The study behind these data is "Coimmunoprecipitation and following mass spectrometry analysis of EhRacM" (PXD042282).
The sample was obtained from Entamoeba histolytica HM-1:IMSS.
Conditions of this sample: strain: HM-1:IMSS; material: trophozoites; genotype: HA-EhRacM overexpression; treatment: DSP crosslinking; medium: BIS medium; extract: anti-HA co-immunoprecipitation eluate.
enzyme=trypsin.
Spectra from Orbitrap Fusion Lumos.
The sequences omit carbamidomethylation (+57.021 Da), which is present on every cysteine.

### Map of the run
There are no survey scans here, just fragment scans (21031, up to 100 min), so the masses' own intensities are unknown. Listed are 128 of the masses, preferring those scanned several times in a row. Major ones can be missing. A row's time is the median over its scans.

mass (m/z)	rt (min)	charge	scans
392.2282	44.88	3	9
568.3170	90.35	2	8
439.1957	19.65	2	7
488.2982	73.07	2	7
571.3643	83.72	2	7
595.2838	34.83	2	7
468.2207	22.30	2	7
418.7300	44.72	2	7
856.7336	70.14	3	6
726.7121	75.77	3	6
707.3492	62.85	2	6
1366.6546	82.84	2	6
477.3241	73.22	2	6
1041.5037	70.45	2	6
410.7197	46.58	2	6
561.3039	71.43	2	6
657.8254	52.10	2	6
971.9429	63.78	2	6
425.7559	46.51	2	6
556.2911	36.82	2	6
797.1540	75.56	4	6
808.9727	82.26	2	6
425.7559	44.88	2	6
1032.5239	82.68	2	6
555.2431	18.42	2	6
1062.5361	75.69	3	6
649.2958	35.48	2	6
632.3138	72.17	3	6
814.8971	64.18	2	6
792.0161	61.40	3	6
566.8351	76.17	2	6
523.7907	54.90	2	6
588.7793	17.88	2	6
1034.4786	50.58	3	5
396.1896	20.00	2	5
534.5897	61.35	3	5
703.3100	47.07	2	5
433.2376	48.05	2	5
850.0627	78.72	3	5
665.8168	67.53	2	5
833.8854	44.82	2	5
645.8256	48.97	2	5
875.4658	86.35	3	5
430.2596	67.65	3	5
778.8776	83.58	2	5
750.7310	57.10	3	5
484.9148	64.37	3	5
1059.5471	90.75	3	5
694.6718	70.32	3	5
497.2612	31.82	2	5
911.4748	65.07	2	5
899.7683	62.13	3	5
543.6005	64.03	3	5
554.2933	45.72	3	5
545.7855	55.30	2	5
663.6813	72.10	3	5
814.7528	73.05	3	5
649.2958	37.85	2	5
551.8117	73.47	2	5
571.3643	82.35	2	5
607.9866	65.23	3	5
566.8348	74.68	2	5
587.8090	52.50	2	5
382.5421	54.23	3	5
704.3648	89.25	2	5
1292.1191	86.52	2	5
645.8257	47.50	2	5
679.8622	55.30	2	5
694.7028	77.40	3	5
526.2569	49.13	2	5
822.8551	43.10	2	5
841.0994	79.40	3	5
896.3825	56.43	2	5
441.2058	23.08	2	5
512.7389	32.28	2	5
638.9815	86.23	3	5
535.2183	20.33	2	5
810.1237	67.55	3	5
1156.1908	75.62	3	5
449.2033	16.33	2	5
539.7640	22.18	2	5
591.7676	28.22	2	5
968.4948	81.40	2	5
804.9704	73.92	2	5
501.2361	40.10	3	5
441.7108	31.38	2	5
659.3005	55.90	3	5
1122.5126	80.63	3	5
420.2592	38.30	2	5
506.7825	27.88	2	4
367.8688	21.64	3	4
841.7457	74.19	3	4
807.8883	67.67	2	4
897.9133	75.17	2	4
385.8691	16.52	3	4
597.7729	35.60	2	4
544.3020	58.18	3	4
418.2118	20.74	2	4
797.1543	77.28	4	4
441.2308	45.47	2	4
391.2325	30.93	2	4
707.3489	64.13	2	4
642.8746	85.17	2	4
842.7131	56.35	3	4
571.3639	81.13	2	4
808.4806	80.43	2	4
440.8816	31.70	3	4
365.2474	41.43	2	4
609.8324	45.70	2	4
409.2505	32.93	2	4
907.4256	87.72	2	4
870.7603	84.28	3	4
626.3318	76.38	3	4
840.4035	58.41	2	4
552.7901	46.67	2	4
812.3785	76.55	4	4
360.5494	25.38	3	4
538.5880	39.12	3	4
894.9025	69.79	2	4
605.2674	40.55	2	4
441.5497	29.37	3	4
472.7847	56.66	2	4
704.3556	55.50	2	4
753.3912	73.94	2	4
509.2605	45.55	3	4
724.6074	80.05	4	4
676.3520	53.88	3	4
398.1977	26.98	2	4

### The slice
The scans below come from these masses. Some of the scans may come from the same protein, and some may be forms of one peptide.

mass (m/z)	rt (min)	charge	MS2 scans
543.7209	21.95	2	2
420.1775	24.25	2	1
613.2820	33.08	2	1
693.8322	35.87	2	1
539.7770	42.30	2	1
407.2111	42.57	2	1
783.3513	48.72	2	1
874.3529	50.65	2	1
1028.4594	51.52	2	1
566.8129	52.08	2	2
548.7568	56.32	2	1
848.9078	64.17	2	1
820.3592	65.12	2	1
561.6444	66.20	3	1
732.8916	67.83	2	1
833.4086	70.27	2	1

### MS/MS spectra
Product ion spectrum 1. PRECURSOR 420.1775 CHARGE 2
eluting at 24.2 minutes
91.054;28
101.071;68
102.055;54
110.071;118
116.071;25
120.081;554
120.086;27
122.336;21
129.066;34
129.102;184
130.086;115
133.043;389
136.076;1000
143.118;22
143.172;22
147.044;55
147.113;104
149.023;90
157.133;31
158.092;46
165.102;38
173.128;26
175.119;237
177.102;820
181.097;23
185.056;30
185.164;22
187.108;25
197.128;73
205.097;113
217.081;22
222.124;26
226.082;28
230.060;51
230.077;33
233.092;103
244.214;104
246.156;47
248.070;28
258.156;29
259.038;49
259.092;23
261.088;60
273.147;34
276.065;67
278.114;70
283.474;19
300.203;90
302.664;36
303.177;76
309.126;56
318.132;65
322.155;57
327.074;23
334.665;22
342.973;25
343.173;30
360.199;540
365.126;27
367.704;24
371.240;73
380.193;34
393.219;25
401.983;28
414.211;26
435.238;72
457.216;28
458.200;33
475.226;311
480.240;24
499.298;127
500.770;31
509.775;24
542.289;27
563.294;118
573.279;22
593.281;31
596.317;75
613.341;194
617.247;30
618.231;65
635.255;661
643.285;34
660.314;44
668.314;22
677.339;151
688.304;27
Ion assignments: 175.119 (y1 +R); 246.156 (y2 +A); 303.177 (y3 +G); 360.199 (y4 +G); 475.226 (y5 +D); 635.255 (y6 +C); 318.132 (y6 2+); 205.097 (b2 +GF); 365.126 (b3 +C); 158.092 (y1-NH3); 343.173 (y4-NH3); 457.216 (y5-H2O); 458.200 (y5-NH3); 617.247 (y6-H2O); 618.231 (y6-NH3); 309.126 (y6-H2O 2+); 177.102 (a2); 101.071 (GA-CO internal); 129.066 (GA internal); 230.077 (DGG internal); 248.070 (CD-CO internal); 276.065 (CD internal); 120.081 (imm. F); 133.043 (imm. C(cam))
Best candidate: GFCDGGAR (confidence 99%)
Protein: Gal/GalNAc lectin heavy subunit, putative (EHI_046650, C4M7A1)

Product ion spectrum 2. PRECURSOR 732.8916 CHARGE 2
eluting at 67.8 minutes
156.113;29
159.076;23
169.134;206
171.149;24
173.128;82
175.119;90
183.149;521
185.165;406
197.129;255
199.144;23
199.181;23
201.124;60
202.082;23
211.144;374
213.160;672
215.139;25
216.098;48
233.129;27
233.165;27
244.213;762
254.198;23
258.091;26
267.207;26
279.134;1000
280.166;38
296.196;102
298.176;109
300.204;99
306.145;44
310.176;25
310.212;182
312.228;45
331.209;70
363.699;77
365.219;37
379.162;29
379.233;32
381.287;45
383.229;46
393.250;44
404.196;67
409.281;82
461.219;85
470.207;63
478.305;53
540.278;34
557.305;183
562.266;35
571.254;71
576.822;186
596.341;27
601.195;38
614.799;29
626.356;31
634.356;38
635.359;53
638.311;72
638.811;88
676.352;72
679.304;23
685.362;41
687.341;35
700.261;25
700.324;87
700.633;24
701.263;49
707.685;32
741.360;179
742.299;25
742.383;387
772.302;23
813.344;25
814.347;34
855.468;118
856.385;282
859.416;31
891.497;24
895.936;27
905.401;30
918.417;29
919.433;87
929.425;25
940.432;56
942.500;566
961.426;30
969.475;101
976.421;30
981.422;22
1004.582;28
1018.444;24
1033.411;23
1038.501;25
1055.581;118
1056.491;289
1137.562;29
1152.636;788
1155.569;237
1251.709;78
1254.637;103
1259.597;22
Ion assignments: 310.176 (y2 +YK); 470.207 (y3 +C); 571.254 (y4 +T); 741.360 (y6 +GL); 856.385 (y7 +N(deam)); 969.475 (y8 +I); 1155.569 (y10 +VS); 1254.637 (y11 +V); 676.352 (y12 2+ +P); 211.144 (b2 +LP); 310.212 (b3 +V); 409.281 (b4 +V); 1038.501 (y9-H2O); 1137.562 (y10-H2O); 478.305 (b5-H2O); 183.149 (a2); 381.287 (a4); 296.196 (PVV internal); 383.229 (PVVS internal)
Best candidate: LPVVSIN(deam)GLTCYK (confidence 99%)
Protein: Gal/GalNAc lectin heavy subunit, putative (EHI_046650, C4M7A1)

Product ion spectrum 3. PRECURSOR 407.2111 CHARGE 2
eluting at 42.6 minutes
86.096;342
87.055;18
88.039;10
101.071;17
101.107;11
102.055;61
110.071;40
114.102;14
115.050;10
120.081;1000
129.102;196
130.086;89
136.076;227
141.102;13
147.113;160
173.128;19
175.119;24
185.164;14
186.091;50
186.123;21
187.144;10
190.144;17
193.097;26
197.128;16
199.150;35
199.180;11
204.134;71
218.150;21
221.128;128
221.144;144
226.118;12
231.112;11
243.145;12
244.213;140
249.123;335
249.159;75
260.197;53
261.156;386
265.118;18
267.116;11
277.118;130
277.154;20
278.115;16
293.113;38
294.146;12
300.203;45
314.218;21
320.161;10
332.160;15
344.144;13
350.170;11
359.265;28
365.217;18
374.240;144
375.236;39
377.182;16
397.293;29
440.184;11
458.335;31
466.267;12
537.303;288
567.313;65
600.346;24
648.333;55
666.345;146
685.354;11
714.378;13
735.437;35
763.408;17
Ion assignments: 147.113 (y1 +K); 204.134 (y2 +G); 261.156 (y3 +G); 374.240 (y4 +I); 537.303 (y5 +Y); 666.345 (y6 +E); 277.118 (b2 +FE); 440.184 (b3 +Y); 129.102 (y1-H2O); 130.086 (y1-NH3); 186.123 (y2-H2O); 243.145 (y3-H2O); 648.333 (y6-H2O); 249.123 (a2); 87.055 (GG-CO internal); 115.050 (GG internal); 249.159 (YI-CO internal); 265.118 (EY-CO internal); 277.154 (YI internal); 293.113 (EY internal); 86.096 (imm. L/I); 101.107 (imm. K); 102.055 (imm. E); 120.081 (imm. F); 136.076 (imm. Y)
Best candidate: FEYIGGK (confidence 99%)
Protein: Gal/GalNAc lectin heavy subunit, putative (EHI_046650, C4M7A1)

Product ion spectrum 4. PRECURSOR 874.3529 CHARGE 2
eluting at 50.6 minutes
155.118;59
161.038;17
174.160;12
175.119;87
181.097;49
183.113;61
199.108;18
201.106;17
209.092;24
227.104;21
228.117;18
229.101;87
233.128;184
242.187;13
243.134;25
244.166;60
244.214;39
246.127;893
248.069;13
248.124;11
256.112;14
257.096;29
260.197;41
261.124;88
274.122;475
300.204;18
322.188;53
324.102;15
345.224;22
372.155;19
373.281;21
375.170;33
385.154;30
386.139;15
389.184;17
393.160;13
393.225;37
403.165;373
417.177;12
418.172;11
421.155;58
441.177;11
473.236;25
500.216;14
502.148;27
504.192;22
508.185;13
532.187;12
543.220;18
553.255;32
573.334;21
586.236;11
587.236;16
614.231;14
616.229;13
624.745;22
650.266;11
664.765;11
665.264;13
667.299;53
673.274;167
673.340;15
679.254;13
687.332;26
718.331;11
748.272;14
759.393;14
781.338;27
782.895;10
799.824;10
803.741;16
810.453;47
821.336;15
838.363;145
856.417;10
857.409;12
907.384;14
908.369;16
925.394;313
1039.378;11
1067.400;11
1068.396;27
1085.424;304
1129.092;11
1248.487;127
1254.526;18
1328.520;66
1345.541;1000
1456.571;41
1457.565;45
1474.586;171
Ion assignments: 175.119 (y1 +R); 322.188 (y2 +F); 393.225 (y3 +A); 553.255 (y4 +C); 667.299 (y5 +N); 781.338 (y6 +N); 838.363 (y7 +G); 925.394 (y8 +S); 1085.424 (y9 +C); 543.220 (y9 2+); 1248.487 (y10 +Y); 624.745 (y10 2+); 1345.541 (y11 +P); 673.274 (y11 2+); 1474.586 (y12 +E); 274.122 (b2 +CL); 403.165 (b3 +E); 500.216 (b4 +P); 650.266 (y5-NH3); 821.336 (y7-NH3); 907.384 (y8-H2O); 908.369 (y8-NH3); 1068.396 (y9-NH3); 616.229 (y10-NH3 2+); 1328.520 (y11-NH3); 664.765 (y11-NH3 2+); 1456.571 (y12-H2O); 1457.565 (y12-NH3); 256.112 (b2-H2O); 385.154 (b3-H2O); 246.127 (a2); 375.170 (a3); 199.108 (EP-CO internal); 209.092 (EP-H2O internal); 227.104 (EP internal); 233.128 (PY-CO internal); 243.134 (LE internal); 248.069 (CS internal); 261.124 (PY internal); 324.102 (YC internal); 421.155 (PYC internal); 508.185 (PYCS internal); 679.254 (PYCSGN internal); 665.264 (y11-NH3 2+ isotope)
Best candidate: CLEPYCSGNNCAFR (confidence 99%)
Protein: Gal/GalNAc lectin heavy subunit, putative (EHI_046650, C4M7A1)

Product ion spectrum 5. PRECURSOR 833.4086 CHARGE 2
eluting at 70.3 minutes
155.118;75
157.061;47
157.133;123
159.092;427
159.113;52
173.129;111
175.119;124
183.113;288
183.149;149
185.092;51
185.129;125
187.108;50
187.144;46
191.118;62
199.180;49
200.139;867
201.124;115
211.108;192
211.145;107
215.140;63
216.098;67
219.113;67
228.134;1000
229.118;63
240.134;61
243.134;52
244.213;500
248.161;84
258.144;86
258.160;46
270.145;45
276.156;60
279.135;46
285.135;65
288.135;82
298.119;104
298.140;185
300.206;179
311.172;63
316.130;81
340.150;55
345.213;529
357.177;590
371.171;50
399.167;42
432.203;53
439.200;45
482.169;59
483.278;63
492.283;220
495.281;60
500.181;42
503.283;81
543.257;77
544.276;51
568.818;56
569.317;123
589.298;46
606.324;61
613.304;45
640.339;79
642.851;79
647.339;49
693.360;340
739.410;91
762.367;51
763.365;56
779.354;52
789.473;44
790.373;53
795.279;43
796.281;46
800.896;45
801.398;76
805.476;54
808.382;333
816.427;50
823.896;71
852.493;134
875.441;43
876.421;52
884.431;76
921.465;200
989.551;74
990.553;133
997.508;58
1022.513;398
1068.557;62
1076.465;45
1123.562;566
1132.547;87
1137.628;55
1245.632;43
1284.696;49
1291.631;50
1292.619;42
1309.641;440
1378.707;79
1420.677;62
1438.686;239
Ion assignments: 248.161 (y2 +TK); 345.213 (y3 +P); 492.283 (y4 +F); 606.324 (y5 +N); 693.360 (y6 +S); 808.382 (y7 +D); 921.465 (y8 +I); 1022.513 (y9 +T); 1123.562 (y10 +T); 1309.641 (y11 +W); 1438.686 (y12 +E); 228.134 (b2 +NL); 357.177 (b3 +E); 543.257 (b4 +W); 589.298 (y5-NH3); 790.373 (y7-H2O); 1291.631 (y11-H2O); 1292.619 (y11-NH3); 1420.677 (y12-H2O); 211.108 (b2-NH3); 340.150 (b3-NH3); 200.139 (a2); 187.144 (TI-CO internal); 201.124 (ID-CO internal); 215.140 (TI internal); 229.118 (ID internal); 243.134 (LE internal); 288.135 (WT internal); 298.119 (EW-H2O internal); 316.130 (EW internal); 159.092 (imm. W)
Best candidate: NLEWTTIDSNFPTK (confidence 99%)
Protein: Gal/GalNAc lectin heavy subunit, putative (EHI_046650, C4M7A1)

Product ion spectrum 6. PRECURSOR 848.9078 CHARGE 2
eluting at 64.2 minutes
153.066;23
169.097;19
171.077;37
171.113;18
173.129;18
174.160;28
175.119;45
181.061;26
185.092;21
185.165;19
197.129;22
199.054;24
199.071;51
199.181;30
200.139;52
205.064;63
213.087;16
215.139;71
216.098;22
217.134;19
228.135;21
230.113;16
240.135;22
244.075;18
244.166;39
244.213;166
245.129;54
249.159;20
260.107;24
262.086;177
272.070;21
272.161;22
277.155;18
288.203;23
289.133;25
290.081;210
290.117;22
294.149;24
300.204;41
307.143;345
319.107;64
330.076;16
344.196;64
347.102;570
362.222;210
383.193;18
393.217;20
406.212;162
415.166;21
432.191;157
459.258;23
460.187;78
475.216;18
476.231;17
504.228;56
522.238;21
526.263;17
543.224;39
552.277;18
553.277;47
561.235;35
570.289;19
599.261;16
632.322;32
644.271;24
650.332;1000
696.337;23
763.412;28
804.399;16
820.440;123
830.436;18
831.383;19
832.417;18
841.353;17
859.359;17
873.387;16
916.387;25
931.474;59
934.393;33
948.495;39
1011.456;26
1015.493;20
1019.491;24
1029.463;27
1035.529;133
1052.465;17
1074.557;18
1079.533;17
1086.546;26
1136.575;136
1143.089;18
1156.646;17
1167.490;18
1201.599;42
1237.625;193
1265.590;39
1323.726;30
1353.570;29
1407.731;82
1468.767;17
Ion assignments: 307.143 (y2 +CK); 406.212 (y3 +V); 553.277 (y4 +F); 650.332 (y5 +P); 763.412 (y6 +I); 820.440 (y7 +G); 948.495 (y8 +Q); 1035.529 (y9 +S); 1136.575 (y10 +T); 1237.625 (y11 +T); 1407.731 (y13 +GL); 290.081 (b2 +CE); 347.102 (b3 +G); 460.187 (b4 +L); 561.235 (b5 +T); 934.393 (b9); 289.133 (y2-H2O); 290.117 (y2-NH3); 931.474 (y8-NH3); 272.070 (b2-H2O); 543.224 (b5-H2O); 644.271 (b6-H2O); 859.359 (b8-H2O); 916.387 (b9-H2O); 1029.463 (b10-H2O); 262.086 (a2); 319.107 (a3); 432.191 (a4); 171.113 (GL internal); 197.129 (LT-H2O internal); 215.139 (LT internal); 216.098 (SQ internal); 217.134 (PF-CO internal); 245.129 (PF internal); 260.107 (VC internal); 272.161 (GLT internal); 344.196 (PFV internal); 504.228 (PFVC internal)
Best candidate: CEGLTTSQGIPFVCK (confidence 99%)
Protein: Gal/GalNAc lectin heavy subunit, putative (EHI_046650, C4M7A1)

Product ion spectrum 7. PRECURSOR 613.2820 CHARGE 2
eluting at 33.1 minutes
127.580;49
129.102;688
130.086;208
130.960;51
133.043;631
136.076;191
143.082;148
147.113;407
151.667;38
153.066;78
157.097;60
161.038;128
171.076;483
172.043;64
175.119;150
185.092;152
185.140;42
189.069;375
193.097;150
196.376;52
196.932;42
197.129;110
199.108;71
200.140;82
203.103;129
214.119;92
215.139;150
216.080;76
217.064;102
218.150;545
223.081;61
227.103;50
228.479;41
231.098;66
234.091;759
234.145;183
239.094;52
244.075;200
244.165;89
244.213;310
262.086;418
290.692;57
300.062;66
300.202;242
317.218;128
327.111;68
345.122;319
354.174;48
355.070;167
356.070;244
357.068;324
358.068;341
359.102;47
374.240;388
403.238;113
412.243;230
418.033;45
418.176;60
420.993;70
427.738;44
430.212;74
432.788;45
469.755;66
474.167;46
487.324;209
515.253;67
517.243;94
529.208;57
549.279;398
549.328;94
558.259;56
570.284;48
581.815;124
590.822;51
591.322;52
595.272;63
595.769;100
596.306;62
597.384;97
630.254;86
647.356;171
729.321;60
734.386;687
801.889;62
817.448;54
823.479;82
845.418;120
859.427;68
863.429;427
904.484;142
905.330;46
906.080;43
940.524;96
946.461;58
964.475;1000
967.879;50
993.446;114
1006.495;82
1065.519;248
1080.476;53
Ion assignments: 147.113 (y1 +K); 218.150 (y2 +A); 317.218 (y3 +V); 374.240 (y4 +G); 487.324 (y5 +L); 244.165 (y5 2+); 647.356 (y6 +C); 734.386 (y7 +S); 863.429 (y8 +E); 964.475 (y9 +T); 1065.519 (y10 +T); 262.086 (b2 +CT); 129.102 (y1-H2O); 130.086 (y1-NH3); 200.140 (y2-H2O); 845.418 (y8-H2O); 946.461 (y9-H2O); 244.075 (b2-H2O); 345.122 (b3-H2O); 474.167 (b4-H2O); 133.043 (a1); 234.091 (a2); 157.097 (GV internal); 185.092 (TT-H2O internal); 203.103 (TT internal); 231.098 (TE internal); 418.176 (SCLG internal); 430.212 (CLGV internal)
Best candidate: CTTESCLGVAK (confidence 99%)
Protein: Gal/GalNAc lectin heavy subunit, putative (EHI_046650, C4M7A1)

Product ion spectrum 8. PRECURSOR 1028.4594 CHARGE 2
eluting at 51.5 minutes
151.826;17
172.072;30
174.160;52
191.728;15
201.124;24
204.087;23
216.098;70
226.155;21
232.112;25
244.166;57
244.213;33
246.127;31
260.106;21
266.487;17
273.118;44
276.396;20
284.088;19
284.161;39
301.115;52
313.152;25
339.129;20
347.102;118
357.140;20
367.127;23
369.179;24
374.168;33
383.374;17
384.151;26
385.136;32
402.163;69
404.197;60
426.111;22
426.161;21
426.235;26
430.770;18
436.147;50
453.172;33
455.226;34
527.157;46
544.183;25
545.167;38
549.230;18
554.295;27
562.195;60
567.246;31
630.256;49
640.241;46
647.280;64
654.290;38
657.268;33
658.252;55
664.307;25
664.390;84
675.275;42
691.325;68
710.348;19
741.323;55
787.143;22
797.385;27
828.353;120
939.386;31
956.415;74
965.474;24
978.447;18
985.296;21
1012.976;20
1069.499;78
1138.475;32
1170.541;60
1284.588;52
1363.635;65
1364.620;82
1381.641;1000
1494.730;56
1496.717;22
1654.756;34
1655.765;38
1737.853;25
Ion assignments: 244.166 (y2 +PK); 404.197 (y3 +C); 654.290 (y5 +SY); 741.323 (y6 +S); 828.353 (y7 +S); 956.415 (y8 +Q); 1069.499 (y9 +L); 1170.541 (y10 +T); 1284.588 (y11 +N); 1381.641 (y12 +P); 691.325 (y12 2+); 1494.730 (y13 +I); 1654.756 (y14 +C); 216.098 (b2 +TN); 273.118 (b3 +G); 402.163 (b4 +E); 562.195 (b5 +C); 675.275 (b6 +I); 226.155 (y2-H2O); 939.386 (y8-NH3); 1363.635 (y12-H2O); 1364.620 (y12-NH3); 384.151 (b4-H2O); 385.136 (b4-NH3); 544.183 (b5-H2O); 545.167 (b5-NH3); 657.268 (b6-H2O); 658.252 (b6-NH3); 374.168 (a4); 647.280 (a6); 172.072 (NG internal); 301.115 (NGE internal); 313.152 (PNT internal); 347.102 (GEC internal); 426.235 (IPNT internal); 554.295 (PNTLQ internal); 1655.765 (y14 isotope)
Best candidate: TNGECIPNTLQSSSYCPK (confidence 99%)
Protein: Gal/GalNAc lectin heavy subunit, putative (EHI_046650, C4M7A1)

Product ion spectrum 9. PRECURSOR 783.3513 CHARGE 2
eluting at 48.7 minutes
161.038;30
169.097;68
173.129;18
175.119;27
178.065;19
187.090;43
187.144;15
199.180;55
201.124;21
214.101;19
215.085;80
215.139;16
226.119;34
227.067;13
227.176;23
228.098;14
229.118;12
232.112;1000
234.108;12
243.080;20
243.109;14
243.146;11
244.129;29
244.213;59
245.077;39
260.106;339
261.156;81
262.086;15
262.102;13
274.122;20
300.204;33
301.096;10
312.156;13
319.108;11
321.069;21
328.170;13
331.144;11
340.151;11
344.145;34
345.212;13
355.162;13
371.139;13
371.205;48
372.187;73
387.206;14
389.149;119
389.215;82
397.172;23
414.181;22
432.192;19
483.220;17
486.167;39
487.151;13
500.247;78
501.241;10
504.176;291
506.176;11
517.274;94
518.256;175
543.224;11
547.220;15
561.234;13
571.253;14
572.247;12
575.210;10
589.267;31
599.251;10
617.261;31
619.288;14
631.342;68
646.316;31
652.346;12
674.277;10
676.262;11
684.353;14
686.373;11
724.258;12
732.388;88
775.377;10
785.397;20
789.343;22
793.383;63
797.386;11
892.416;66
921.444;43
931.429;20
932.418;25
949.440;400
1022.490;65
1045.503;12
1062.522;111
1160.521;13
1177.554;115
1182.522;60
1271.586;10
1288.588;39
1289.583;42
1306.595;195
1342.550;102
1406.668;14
Ion assignments: 261.156 (y2 +NK); 389.215 (y3 +Q); 518.256 (y4 +E); 631.342 (y5 +I); 732.388 (y6 +T); 892.416 (y7 +C); 949.440 (y8 +G); 1062.522 (y9 +I); 1177.554 (y10 +D); 1306.595 (y11 +E); 260.106 (b2 +CV); 389.149 (b3 +E); 504.176 (b4 +D); 617.261 (b5 +I); 674.277 (b6 +G); 243.146 (y2-H2O); 244.129 (y2-NH3); 371.205 (y3-H2O); 372.187 (y3-NH3); 500.247 (y4-H2O); 931.429 (y8-H2O); 932.418 (y8-NH3); 1045.503 (y9-NH3); 1160.521 (y10-NH3); 1288.588 (y11-H2O); 371.139 (b3-H2O); 486.167 (b4-H2O); 599.251 (b5-H2O); 232.112 (a2); 589.267 (a5); 187.144 (TI-CO internal); 201.124 (VE-CO internal); 215.139 (TI internal); 227.067 (ED-H2O internal); 229.118 (VE internal); 243.109 (QN internal); 245.077 (ED internal); 262.086 (CT internal); 301.096 (GCT-H2O internal); 319.108 (GCT internal); 331.144 (IGC internal); 344.145 (VED internal); 432.192 (IGCT internal); 1289.583 (y11-H2O isotope)
Best candidate: CVEDIGCTIEQNK (confidence 99%)
Protein: Gal/GalNAc lectin heavy subunit, putative (EHI_046650, C4M7A1)

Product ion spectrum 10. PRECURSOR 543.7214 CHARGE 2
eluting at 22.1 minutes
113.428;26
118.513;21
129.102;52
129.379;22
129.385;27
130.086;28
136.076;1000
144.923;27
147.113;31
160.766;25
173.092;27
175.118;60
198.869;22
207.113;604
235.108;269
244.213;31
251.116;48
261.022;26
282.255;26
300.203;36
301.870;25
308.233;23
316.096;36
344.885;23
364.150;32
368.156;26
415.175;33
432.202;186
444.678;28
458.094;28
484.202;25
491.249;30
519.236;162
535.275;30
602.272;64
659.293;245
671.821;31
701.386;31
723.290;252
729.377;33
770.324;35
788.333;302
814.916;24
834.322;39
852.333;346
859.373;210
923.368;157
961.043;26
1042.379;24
Ion assignments: 175.118 (y1 +R); 432.202 (y3 +PC); 519.236 (y4 +S); 723.290 (y6 +GM(ox)); 852.333 (y7 +E); 923.368 (y8 +A); 235.108 (b2 +YA); 364.150 (b3 +E); 415.175 (y3-NH3); 251.116 (y4-H2O 2+); 602.272 (y5-CH4SO); 659.293 (y6-CH4SO); 788.333 (y7-CH4SO); 834.322 (y7-H2O); 859.373 (y8-CH4SO); 207.113 (a2); 136.076 (imm. Y)
Best candidate: YAEGM(ox)SPCR (confidence 99%)
Protein: Gal/GalNAc lectin heavy subunit, putative (EHI_046650, C4M7A1)

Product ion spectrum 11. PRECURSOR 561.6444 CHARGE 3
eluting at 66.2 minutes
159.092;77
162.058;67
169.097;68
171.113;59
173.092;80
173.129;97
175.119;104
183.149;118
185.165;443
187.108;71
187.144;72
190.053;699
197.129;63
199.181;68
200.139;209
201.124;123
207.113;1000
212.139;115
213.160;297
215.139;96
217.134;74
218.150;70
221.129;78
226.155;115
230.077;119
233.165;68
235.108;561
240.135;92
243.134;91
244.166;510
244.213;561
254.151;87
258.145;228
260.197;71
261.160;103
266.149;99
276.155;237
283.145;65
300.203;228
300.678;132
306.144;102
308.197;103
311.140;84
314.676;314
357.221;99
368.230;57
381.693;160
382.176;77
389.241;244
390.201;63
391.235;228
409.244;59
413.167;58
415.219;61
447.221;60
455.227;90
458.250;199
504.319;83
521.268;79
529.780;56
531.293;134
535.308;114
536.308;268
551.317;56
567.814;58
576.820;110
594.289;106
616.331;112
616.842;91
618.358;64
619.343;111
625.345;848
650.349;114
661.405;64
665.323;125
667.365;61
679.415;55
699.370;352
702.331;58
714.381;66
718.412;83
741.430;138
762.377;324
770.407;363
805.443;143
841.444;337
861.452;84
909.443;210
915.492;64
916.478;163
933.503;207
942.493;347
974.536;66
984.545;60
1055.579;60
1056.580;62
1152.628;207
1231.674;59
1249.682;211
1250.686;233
Ion assignments: 276.155 (y2 +EK); 389.241 (y3 +L); 536.308 (y4 +F); 699.370 (y5 +Y); 770.407 (y6 +A); 841.444 (y7 +A); 942.493 (y8 +T); 1055.579 (y9 +L); 1152.628 (y10 +P); 576.820 (y10 2+); 1249.682 (y11 +P); 625.345 (y11 2+); 235.108 (b2 +YA); 306.144 (b3 +A); 531.293 (b5 +KP); 266.149 (b5 2+); 314.676 (b6 2+ +P); 741.430 (b7 +L); 984.545 (b10 +TAA); 258.145 (y2-H2O); 567.814 (y10-H2O 2+); 1231.674 (y11-H2O); 207.113 (a2); 173.092 (TA internal); 187.144 (LT-CO internal); 197.129 (LT-H2O internal); 200.139 (AK internal); 215.139 (LT internal); 226.155 (KP internal); 233.165 (FL-CO internal); 243.134 (LE internal); 261.160 (FL internal); 283.145 (YF-CO internal); 308.197 (PPL internal); 311.140 (YF internal); 368.230 (AAKP internal); 382.176 (AYF internal); 390.201 (FLE internal); 409.244 (PPLT internal); 551.317 (PPLTAA internal); 1056.580 (y9 isotope); 1250.686 (y11 isotope)
Best candidate: YAAKPPLTAAYFLEK (confidence 99%)
Protein: Gal/GalNAc lectin heavy subunit, putative (EHI_046650, C4M7A1)

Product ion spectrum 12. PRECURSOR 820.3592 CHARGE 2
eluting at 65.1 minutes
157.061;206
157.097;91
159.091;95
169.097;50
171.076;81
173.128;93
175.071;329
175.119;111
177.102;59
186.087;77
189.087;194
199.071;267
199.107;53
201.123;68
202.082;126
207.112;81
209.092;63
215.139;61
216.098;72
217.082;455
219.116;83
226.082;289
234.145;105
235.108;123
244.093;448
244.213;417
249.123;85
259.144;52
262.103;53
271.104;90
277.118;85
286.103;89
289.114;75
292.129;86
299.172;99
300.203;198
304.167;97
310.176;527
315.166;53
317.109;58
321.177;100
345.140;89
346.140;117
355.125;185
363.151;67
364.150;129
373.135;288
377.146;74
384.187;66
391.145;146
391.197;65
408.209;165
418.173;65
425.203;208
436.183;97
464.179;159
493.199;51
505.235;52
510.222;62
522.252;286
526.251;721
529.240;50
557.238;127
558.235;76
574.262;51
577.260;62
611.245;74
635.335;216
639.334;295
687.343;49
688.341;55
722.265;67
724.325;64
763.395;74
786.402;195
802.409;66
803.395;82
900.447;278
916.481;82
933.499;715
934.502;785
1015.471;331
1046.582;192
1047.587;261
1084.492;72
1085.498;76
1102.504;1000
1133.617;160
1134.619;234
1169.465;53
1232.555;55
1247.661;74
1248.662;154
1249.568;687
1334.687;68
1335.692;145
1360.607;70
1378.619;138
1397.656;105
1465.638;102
Ion assignments: 310.176 (y2 +YK); 425.203 (y3 +D); 526.251 (y4 +T); 639.334 (y5 +I); 786.402 (y6 +F); 900.447 (y7 +N); 1015.471 (y8 +D); 1102.504 (y9 +S); 1249.568 (y10 +F); 1378.619 (y11 +E); 1465.638 (y12 +S); 175.071 (b2 +SS); 262.103 (b3 +S); 391.145 (b4 +E); 1084.492 (y9-H2O); 1232.555 (y10-NH3); 1360.607 (y11-H2O); 724.325 (y12-H2O 2+); 157.061 (b2-H2O); 244.093 (b3-H2O); 373.135 (b4-H2O); 722.265 (b7-H2O); 363.151 (a4); 317.109 (SDN internal); 346.140 (SEF-H2O internal); 364.150 (SEF internal); 377.146 (DNF internal); 464.179 (FSDN internal); 1085.498 (y9-H2O isotope)
Best candidate: SSSEFSDNFITDYK (confidence 99%)
Protein: Gal/GalNAc lectin heavy subunit, putative (EHI_046650, C4M7A1)
Probably mixed in: VGFSNSIIGQINSSSK [z=2] - 157.097 (b2); 234.145 (y2); 304.167 (b3); 321.177 (y3); 391.197 (b4); 408.209 (y4); 522.252 (y5); 635.335 (y6); 763.395 (y7); 933.499 (y9); 1046.582 (y10); 1133.617 (y11); 1247.661 (y12); 1334.687 (y13)

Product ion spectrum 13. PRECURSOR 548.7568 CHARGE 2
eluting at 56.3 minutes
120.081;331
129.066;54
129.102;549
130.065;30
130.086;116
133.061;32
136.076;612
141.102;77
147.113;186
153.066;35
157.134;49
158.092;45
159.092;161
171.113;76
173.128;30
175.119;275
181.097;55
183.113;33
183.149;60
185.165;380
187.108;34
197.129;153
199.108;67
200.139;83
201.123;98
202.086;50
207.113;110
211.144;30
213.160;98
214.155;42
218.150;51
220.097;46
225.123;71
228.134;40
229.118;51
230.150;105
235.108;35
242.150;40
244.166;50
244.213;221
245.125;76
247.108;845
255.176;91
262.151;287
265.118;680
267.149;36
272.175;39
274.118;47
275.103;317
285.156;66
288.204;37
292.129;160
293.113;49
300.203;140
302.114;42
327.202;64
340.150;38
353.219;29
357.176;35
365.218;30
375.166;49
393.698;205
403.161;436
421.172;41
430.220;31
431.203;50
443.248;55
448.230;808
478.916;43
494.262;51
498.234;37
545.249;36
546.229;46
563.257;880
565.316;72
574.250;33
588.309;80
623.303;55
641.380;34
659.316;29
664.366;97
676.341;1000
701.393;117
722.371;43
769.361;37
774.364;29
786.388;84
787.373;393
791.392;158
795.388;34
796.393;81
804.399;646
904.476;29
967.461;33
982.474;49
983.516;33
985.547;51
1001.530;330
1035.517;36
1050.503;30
Ion assignments: 175.119 (y1 +R); 262.151 (y2 +S); 448.230 (y3 +W); 563.257 (y4 +D); 676.341 (y5 +L); 804.399 (y6 +Q); 967.461 (y7 +Y); 293.113 (b2 +EY); 421.172 (b3 +Q); 158.092 (y1-NH3); 245.125 (y2-NH3); 430.220 (y3-H2O); 431.203 (y3-NH3); 545.249 (y4-H2O); 546.229 (y4-NH3); 659.316 (y5-NH3); 786.388 (y6-H2O); 787.373 (y6-NH3); 393.698 (y6-H2O 2+); 275.103 (b2-H2O); 403.161 (b3-H2O); 265.118 (a2); 201.123 (LD-CO internal); 214.155 (QL-CO internal); 229.118 (LD internal); 242.150 (QL internal); 274.118 (WS internal); 292.129 (YQ internal); 302.114 (DW internal); 357.176 (QLD internal); 136.076 (imm. Y); 159.092 (imm. W)
Best candidate: EYQLDWSR (confidence 99%)
Protein: Gal/GalNAc lectin heavy subunit, putative (EHI_046650, C4M7A1)

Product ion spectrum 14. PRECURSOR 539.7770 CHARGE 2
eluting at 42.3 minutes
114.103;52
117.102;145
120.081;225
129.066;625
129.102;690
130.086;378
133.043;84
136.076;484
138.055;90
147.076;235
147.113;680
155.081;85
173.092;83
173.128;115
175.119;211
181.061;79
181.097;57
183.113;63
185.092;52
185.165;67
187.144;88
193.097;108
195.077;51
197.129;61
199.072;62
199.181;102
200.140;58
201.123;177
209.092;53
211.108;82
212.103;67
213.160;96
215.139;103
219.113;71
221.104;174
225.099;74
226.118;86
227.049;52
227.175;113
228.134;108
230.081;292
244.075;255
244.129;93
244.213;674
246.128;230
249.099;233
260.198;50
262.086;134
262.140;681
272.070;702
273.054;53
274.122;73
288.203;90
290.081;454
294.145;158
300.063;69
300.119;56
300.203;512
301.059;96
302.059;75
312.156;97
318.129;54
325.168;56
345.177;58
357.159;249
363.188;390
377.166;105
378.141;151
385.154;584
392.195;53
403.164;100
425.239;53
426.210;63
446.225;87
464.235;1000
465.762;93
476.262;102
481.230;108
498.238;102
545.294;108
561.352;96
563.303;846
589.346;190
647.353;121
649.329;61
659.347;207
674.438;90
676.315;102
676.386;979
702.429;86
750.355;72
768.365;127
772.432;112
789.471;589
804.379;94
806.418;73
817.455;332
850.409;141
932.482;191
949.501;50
Ion assignments: 147.113 (y1 +K); 262.140 (y2 +D); 363.188 (y3 +T); 464.235 (y4 +T); 563.303 (y5 +V); 676.386 (y6 +L); 789.471 (y7 +I); 949.501 (y8 +C); 290.081 (b2 +EC); 403.164 (b3 +I); 129.102 (y1-H2O); 130.086 (y1-NH3); 244.129 (y2-H2O); 345.177 (y3-H2O); 446.225 (y4-H2O); 545.294 (y5-H2O); 932.482 (y8-NH3); 272.070 (b2-H2O); 385.154 (b3-H2O); 498.238 (b4-H2O); 262.086 (a2); 173.128 (VT-CO internal); 183.113 (VT-H2O internal); 185.165 (LV-CO internal); 199.181 (IL-CO internal); 201.123 (VT internal); 213.160 (LV internal); 227.175 (IL internal); 246.128 (CI-CO internal); 274.122 (CI internal); 300.119 (TTD-H2O internal); 318.129 (TTD internal); 133.043 (imm. C(cam))
Best candidate: ECILVTTDK (confidence 99%)
Protein: Gal/GalNAc lectin heavy subunit, putative (EHI_046650, C4M7A1)

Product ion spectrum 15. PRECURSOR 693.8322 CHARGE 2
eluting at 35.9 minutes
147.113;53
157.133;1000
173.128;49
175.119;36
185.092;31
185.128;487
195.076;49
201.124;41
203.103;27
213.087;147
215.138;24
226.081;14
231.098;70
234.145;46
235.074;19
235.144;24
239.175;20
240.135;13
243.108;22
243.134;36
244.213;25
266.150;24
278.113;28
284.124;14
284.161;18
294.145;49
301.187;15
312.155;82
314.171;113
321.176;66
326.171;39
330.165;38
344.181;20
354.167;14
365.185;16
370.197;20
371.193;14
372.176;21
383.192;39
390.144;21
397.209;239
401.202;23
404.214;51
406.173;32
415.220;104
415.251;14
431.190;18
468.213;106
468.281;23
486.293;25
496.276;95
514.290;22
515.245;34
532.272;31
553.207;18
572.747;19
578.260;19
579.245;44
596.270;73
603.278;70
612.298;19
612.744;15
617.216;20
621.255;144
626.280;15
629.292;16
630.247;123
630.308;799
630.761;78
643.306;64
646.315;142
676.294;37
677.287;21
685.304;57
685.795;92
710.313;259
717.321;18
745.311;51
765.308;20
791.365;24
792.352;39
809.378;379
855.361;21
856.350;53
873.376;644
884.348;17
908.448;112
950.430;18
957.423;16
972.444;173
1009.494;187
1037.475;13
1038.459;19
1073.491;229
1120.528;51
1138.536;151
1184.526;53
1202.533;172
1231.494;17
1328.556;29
Ion assignments: 147.113 (y1 +K); 234.145 (y2 +S); 321.176 (y3 +S); 468.213 (y4 +M(ox)); 596.270 (y5 +Q); 710.313 (y6 +N); 873.376 (y7 +Y); 972.444 (y8 +V); 1073.491 (y9 +T); 1202.533 (y10 +E); 185.128 (b2 +AI); 314.171 (b3 +E); 415.220 (b4 +T); 514.290 (b5 +V); 404.214 (y4-CH4SO); 532.272 (y5-CH4SO); 578.260 (y5-H2O); 579.245 (y5-NH3); 646.315 (y6-CH4SO); 809.378 (y7-CH4SO); 855.361 (y7-H2O); 856.350 (y7-NH3); 908.448 (y8-CH4SO); 1009.494 (y9-CH4SO); 1138.536 (y10-CH4SO); 1184.526 (y10-H2O); 397.209 (b4-H2O); 496.276 (b5-H2O); 157.133 (a2); 486.293 (a5); 173.128 (TV-CO internal); 201.124 (TV internal); 203.103 (ET-CO internal); 213.087 (ET-H2O internal); 215.138 (IE-CO internal); 231.098 (ET internal); 235.074 (M(ox)S internal); 243.108 (NQ internal); 243.134 (IE internal); 278.113 (YN internal); 312.155 (ETV-H2O internal); 326.171 (IET-H2O internal); 330.165 (ETV internal); 344.181 (IET internal); 390.144 (NQM(ox) internal); 406.173 (YNQ internal); 553.207 (YNQM(ox) internal)
Best candidate: AIETVYNQM(ox)SSK (confidence 99%)
Protein: Gal/GalNAc lectin heavy subunit, putative (EHI_046650, C4M7A1)

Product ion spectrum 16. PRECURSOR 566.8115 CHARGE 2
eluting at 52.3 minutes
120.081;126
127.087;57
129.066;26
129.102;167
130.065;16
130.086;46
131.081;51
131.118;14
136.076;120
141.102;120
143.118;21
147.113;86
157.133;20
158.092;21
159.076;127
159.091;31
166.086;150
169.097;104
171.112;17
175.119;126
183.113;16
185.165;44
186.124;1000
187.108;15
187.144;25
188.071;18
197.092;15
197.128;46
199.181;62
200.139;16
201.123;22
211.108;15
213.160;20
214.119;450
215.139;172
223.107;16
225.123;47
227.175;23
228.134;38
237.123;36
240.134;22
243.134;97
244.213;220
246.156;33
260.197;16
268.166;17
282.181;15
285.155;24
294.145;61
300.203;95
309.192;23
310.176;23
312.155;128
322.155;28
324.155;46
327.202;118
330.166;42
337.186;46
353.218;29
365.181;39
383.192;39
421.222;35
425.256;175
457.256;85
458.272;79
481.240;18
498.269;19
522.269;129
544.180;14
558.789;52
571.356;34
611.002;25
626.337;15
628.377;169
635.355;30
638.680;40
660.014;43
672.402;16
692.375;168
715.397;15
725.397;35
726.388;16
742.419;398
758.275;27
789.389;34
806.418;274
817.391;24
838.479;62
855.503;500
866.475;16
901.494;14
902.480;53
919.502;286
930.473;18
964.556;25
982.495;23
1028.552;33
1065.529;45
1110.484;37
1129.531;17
Ion assignments: 175.119 (y1 +R); 322.155 (y2 +M(ox)); 421.222 (y3 +V); 522.269 (y4 +T); 635.355 (y5 +I); 692.375 (y6 +G); 806.418 (y7 +N); 919.502 (y8 +L); 214.119 (b2 +NV); 327.202 (b3 +L); 498.269 (b5 +NG); 158.092 (y1-NH3); 458.272 (y4-CH4SO); 571.356 (y5-CH4SO); 628.377 (y6-CH4SO); 742.419 (y7-CH4SO); 789.389 (y7-NH3); 855.503 (y8-CH4SO); 901.494 (y8-H2O); 902.480 (y8-NH3); 197.092 (b2-NH3); 309.192 (b3-H2O); 310.176 (b3-NH3); 481.240 (b5-NH3); 186.124 (a2); 285.155 (LNG internal)
Best candidate: NVLNGITVM(ox)R (confidence 99%)
Protein: Gal/GalNAc lectin heavy subunit, putative (EHI_046650, C4M7A1)

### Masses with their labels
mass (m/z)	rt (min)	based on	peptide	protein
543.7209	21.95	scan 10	YAEGM(ox)SPCR	Gal/GalNAc lectin heavy subunit, putative (C4M7A1)
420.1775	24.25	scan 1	GFCDGGAR	Gal/GalNAc lectin heavy subunit, putative (C4M7A1)
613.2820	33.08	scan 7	CTTESCLGVAK	Gal/GalNAc lectin heavy subunit, putative (C4M7A1)
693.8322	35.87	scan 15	AIETVYNQM(ox)SSK	Gal/GalNAc lectin heavy subunit, putative (C4M7A1)
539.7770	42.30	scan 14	ECILVTTDK	Gal/GalNAc lectin heavy subunit, putative (C4M7A1)
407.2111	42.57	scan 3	FEYIGGK	Gal/GalNAc lectin heavy subunit, putative (C4M7A1)
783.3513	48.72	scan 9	CVEDIGCTIEQNK	Gal/GalNAc lectin heavy subunit, putative (C4M7A1)
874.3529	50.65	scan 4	CLEPYCSGNNCAFR	Gal/GalNAc lectin heavy subunit, putative (C4M7A1)
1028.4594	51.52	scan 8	TNGECIPNTLQSSSYCPK	Gal/GalNAc lectin heavy subunit, putative (C4M7A1)
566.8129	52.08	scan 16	NVLNGITVM(ox)R	Gal/GalNAc lectin heavy subunit, putative (C4M7A1)
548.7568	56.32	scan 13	EYQLDWSR	Gal/GalNAc lectin heavy subunit, putative (C4M7A1)
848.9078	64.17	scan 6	CEGLTTSQGIPFVCK	Gal/GalNAc lectin heavy subunit, putative (C4M7A1)
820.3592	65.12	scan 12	SSSEFSDNFITDYK	Gal/GalNAc lectin heavy subunit, putative (C4M7A1)
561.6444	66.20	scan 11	YAAKPPLTAAYFLEK	Gal/GalNAc lectin heavy subunit, putative (C4M7A1)
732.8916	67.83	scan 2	LPVVSIN(deam)GLTCYK	Gal/GalNAc lectin heavy subunit, putative (C4M7A1)
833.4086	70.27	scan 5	NLEWTTIDSNFPTK	Gal/GalNAc lectin heavy subunit, putative (C4M7A1)

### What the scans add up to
- Scans 1, 2, 3, 4, 5, 6, 7, 8, 9, 10, 11, 12, 13, 14, 15 and 16: 16 peptides of Gal/GalNAc lectin heavy subunit, putative (EHI_046650, C4M7A1). These scans cover residues 62-75, 113-120, 128-155, 163-178, 184-197, 274-283, 290-301, 389-396, 434-457, 464-477, 507-524, 688-696 and 713-727 of its 1207 residues.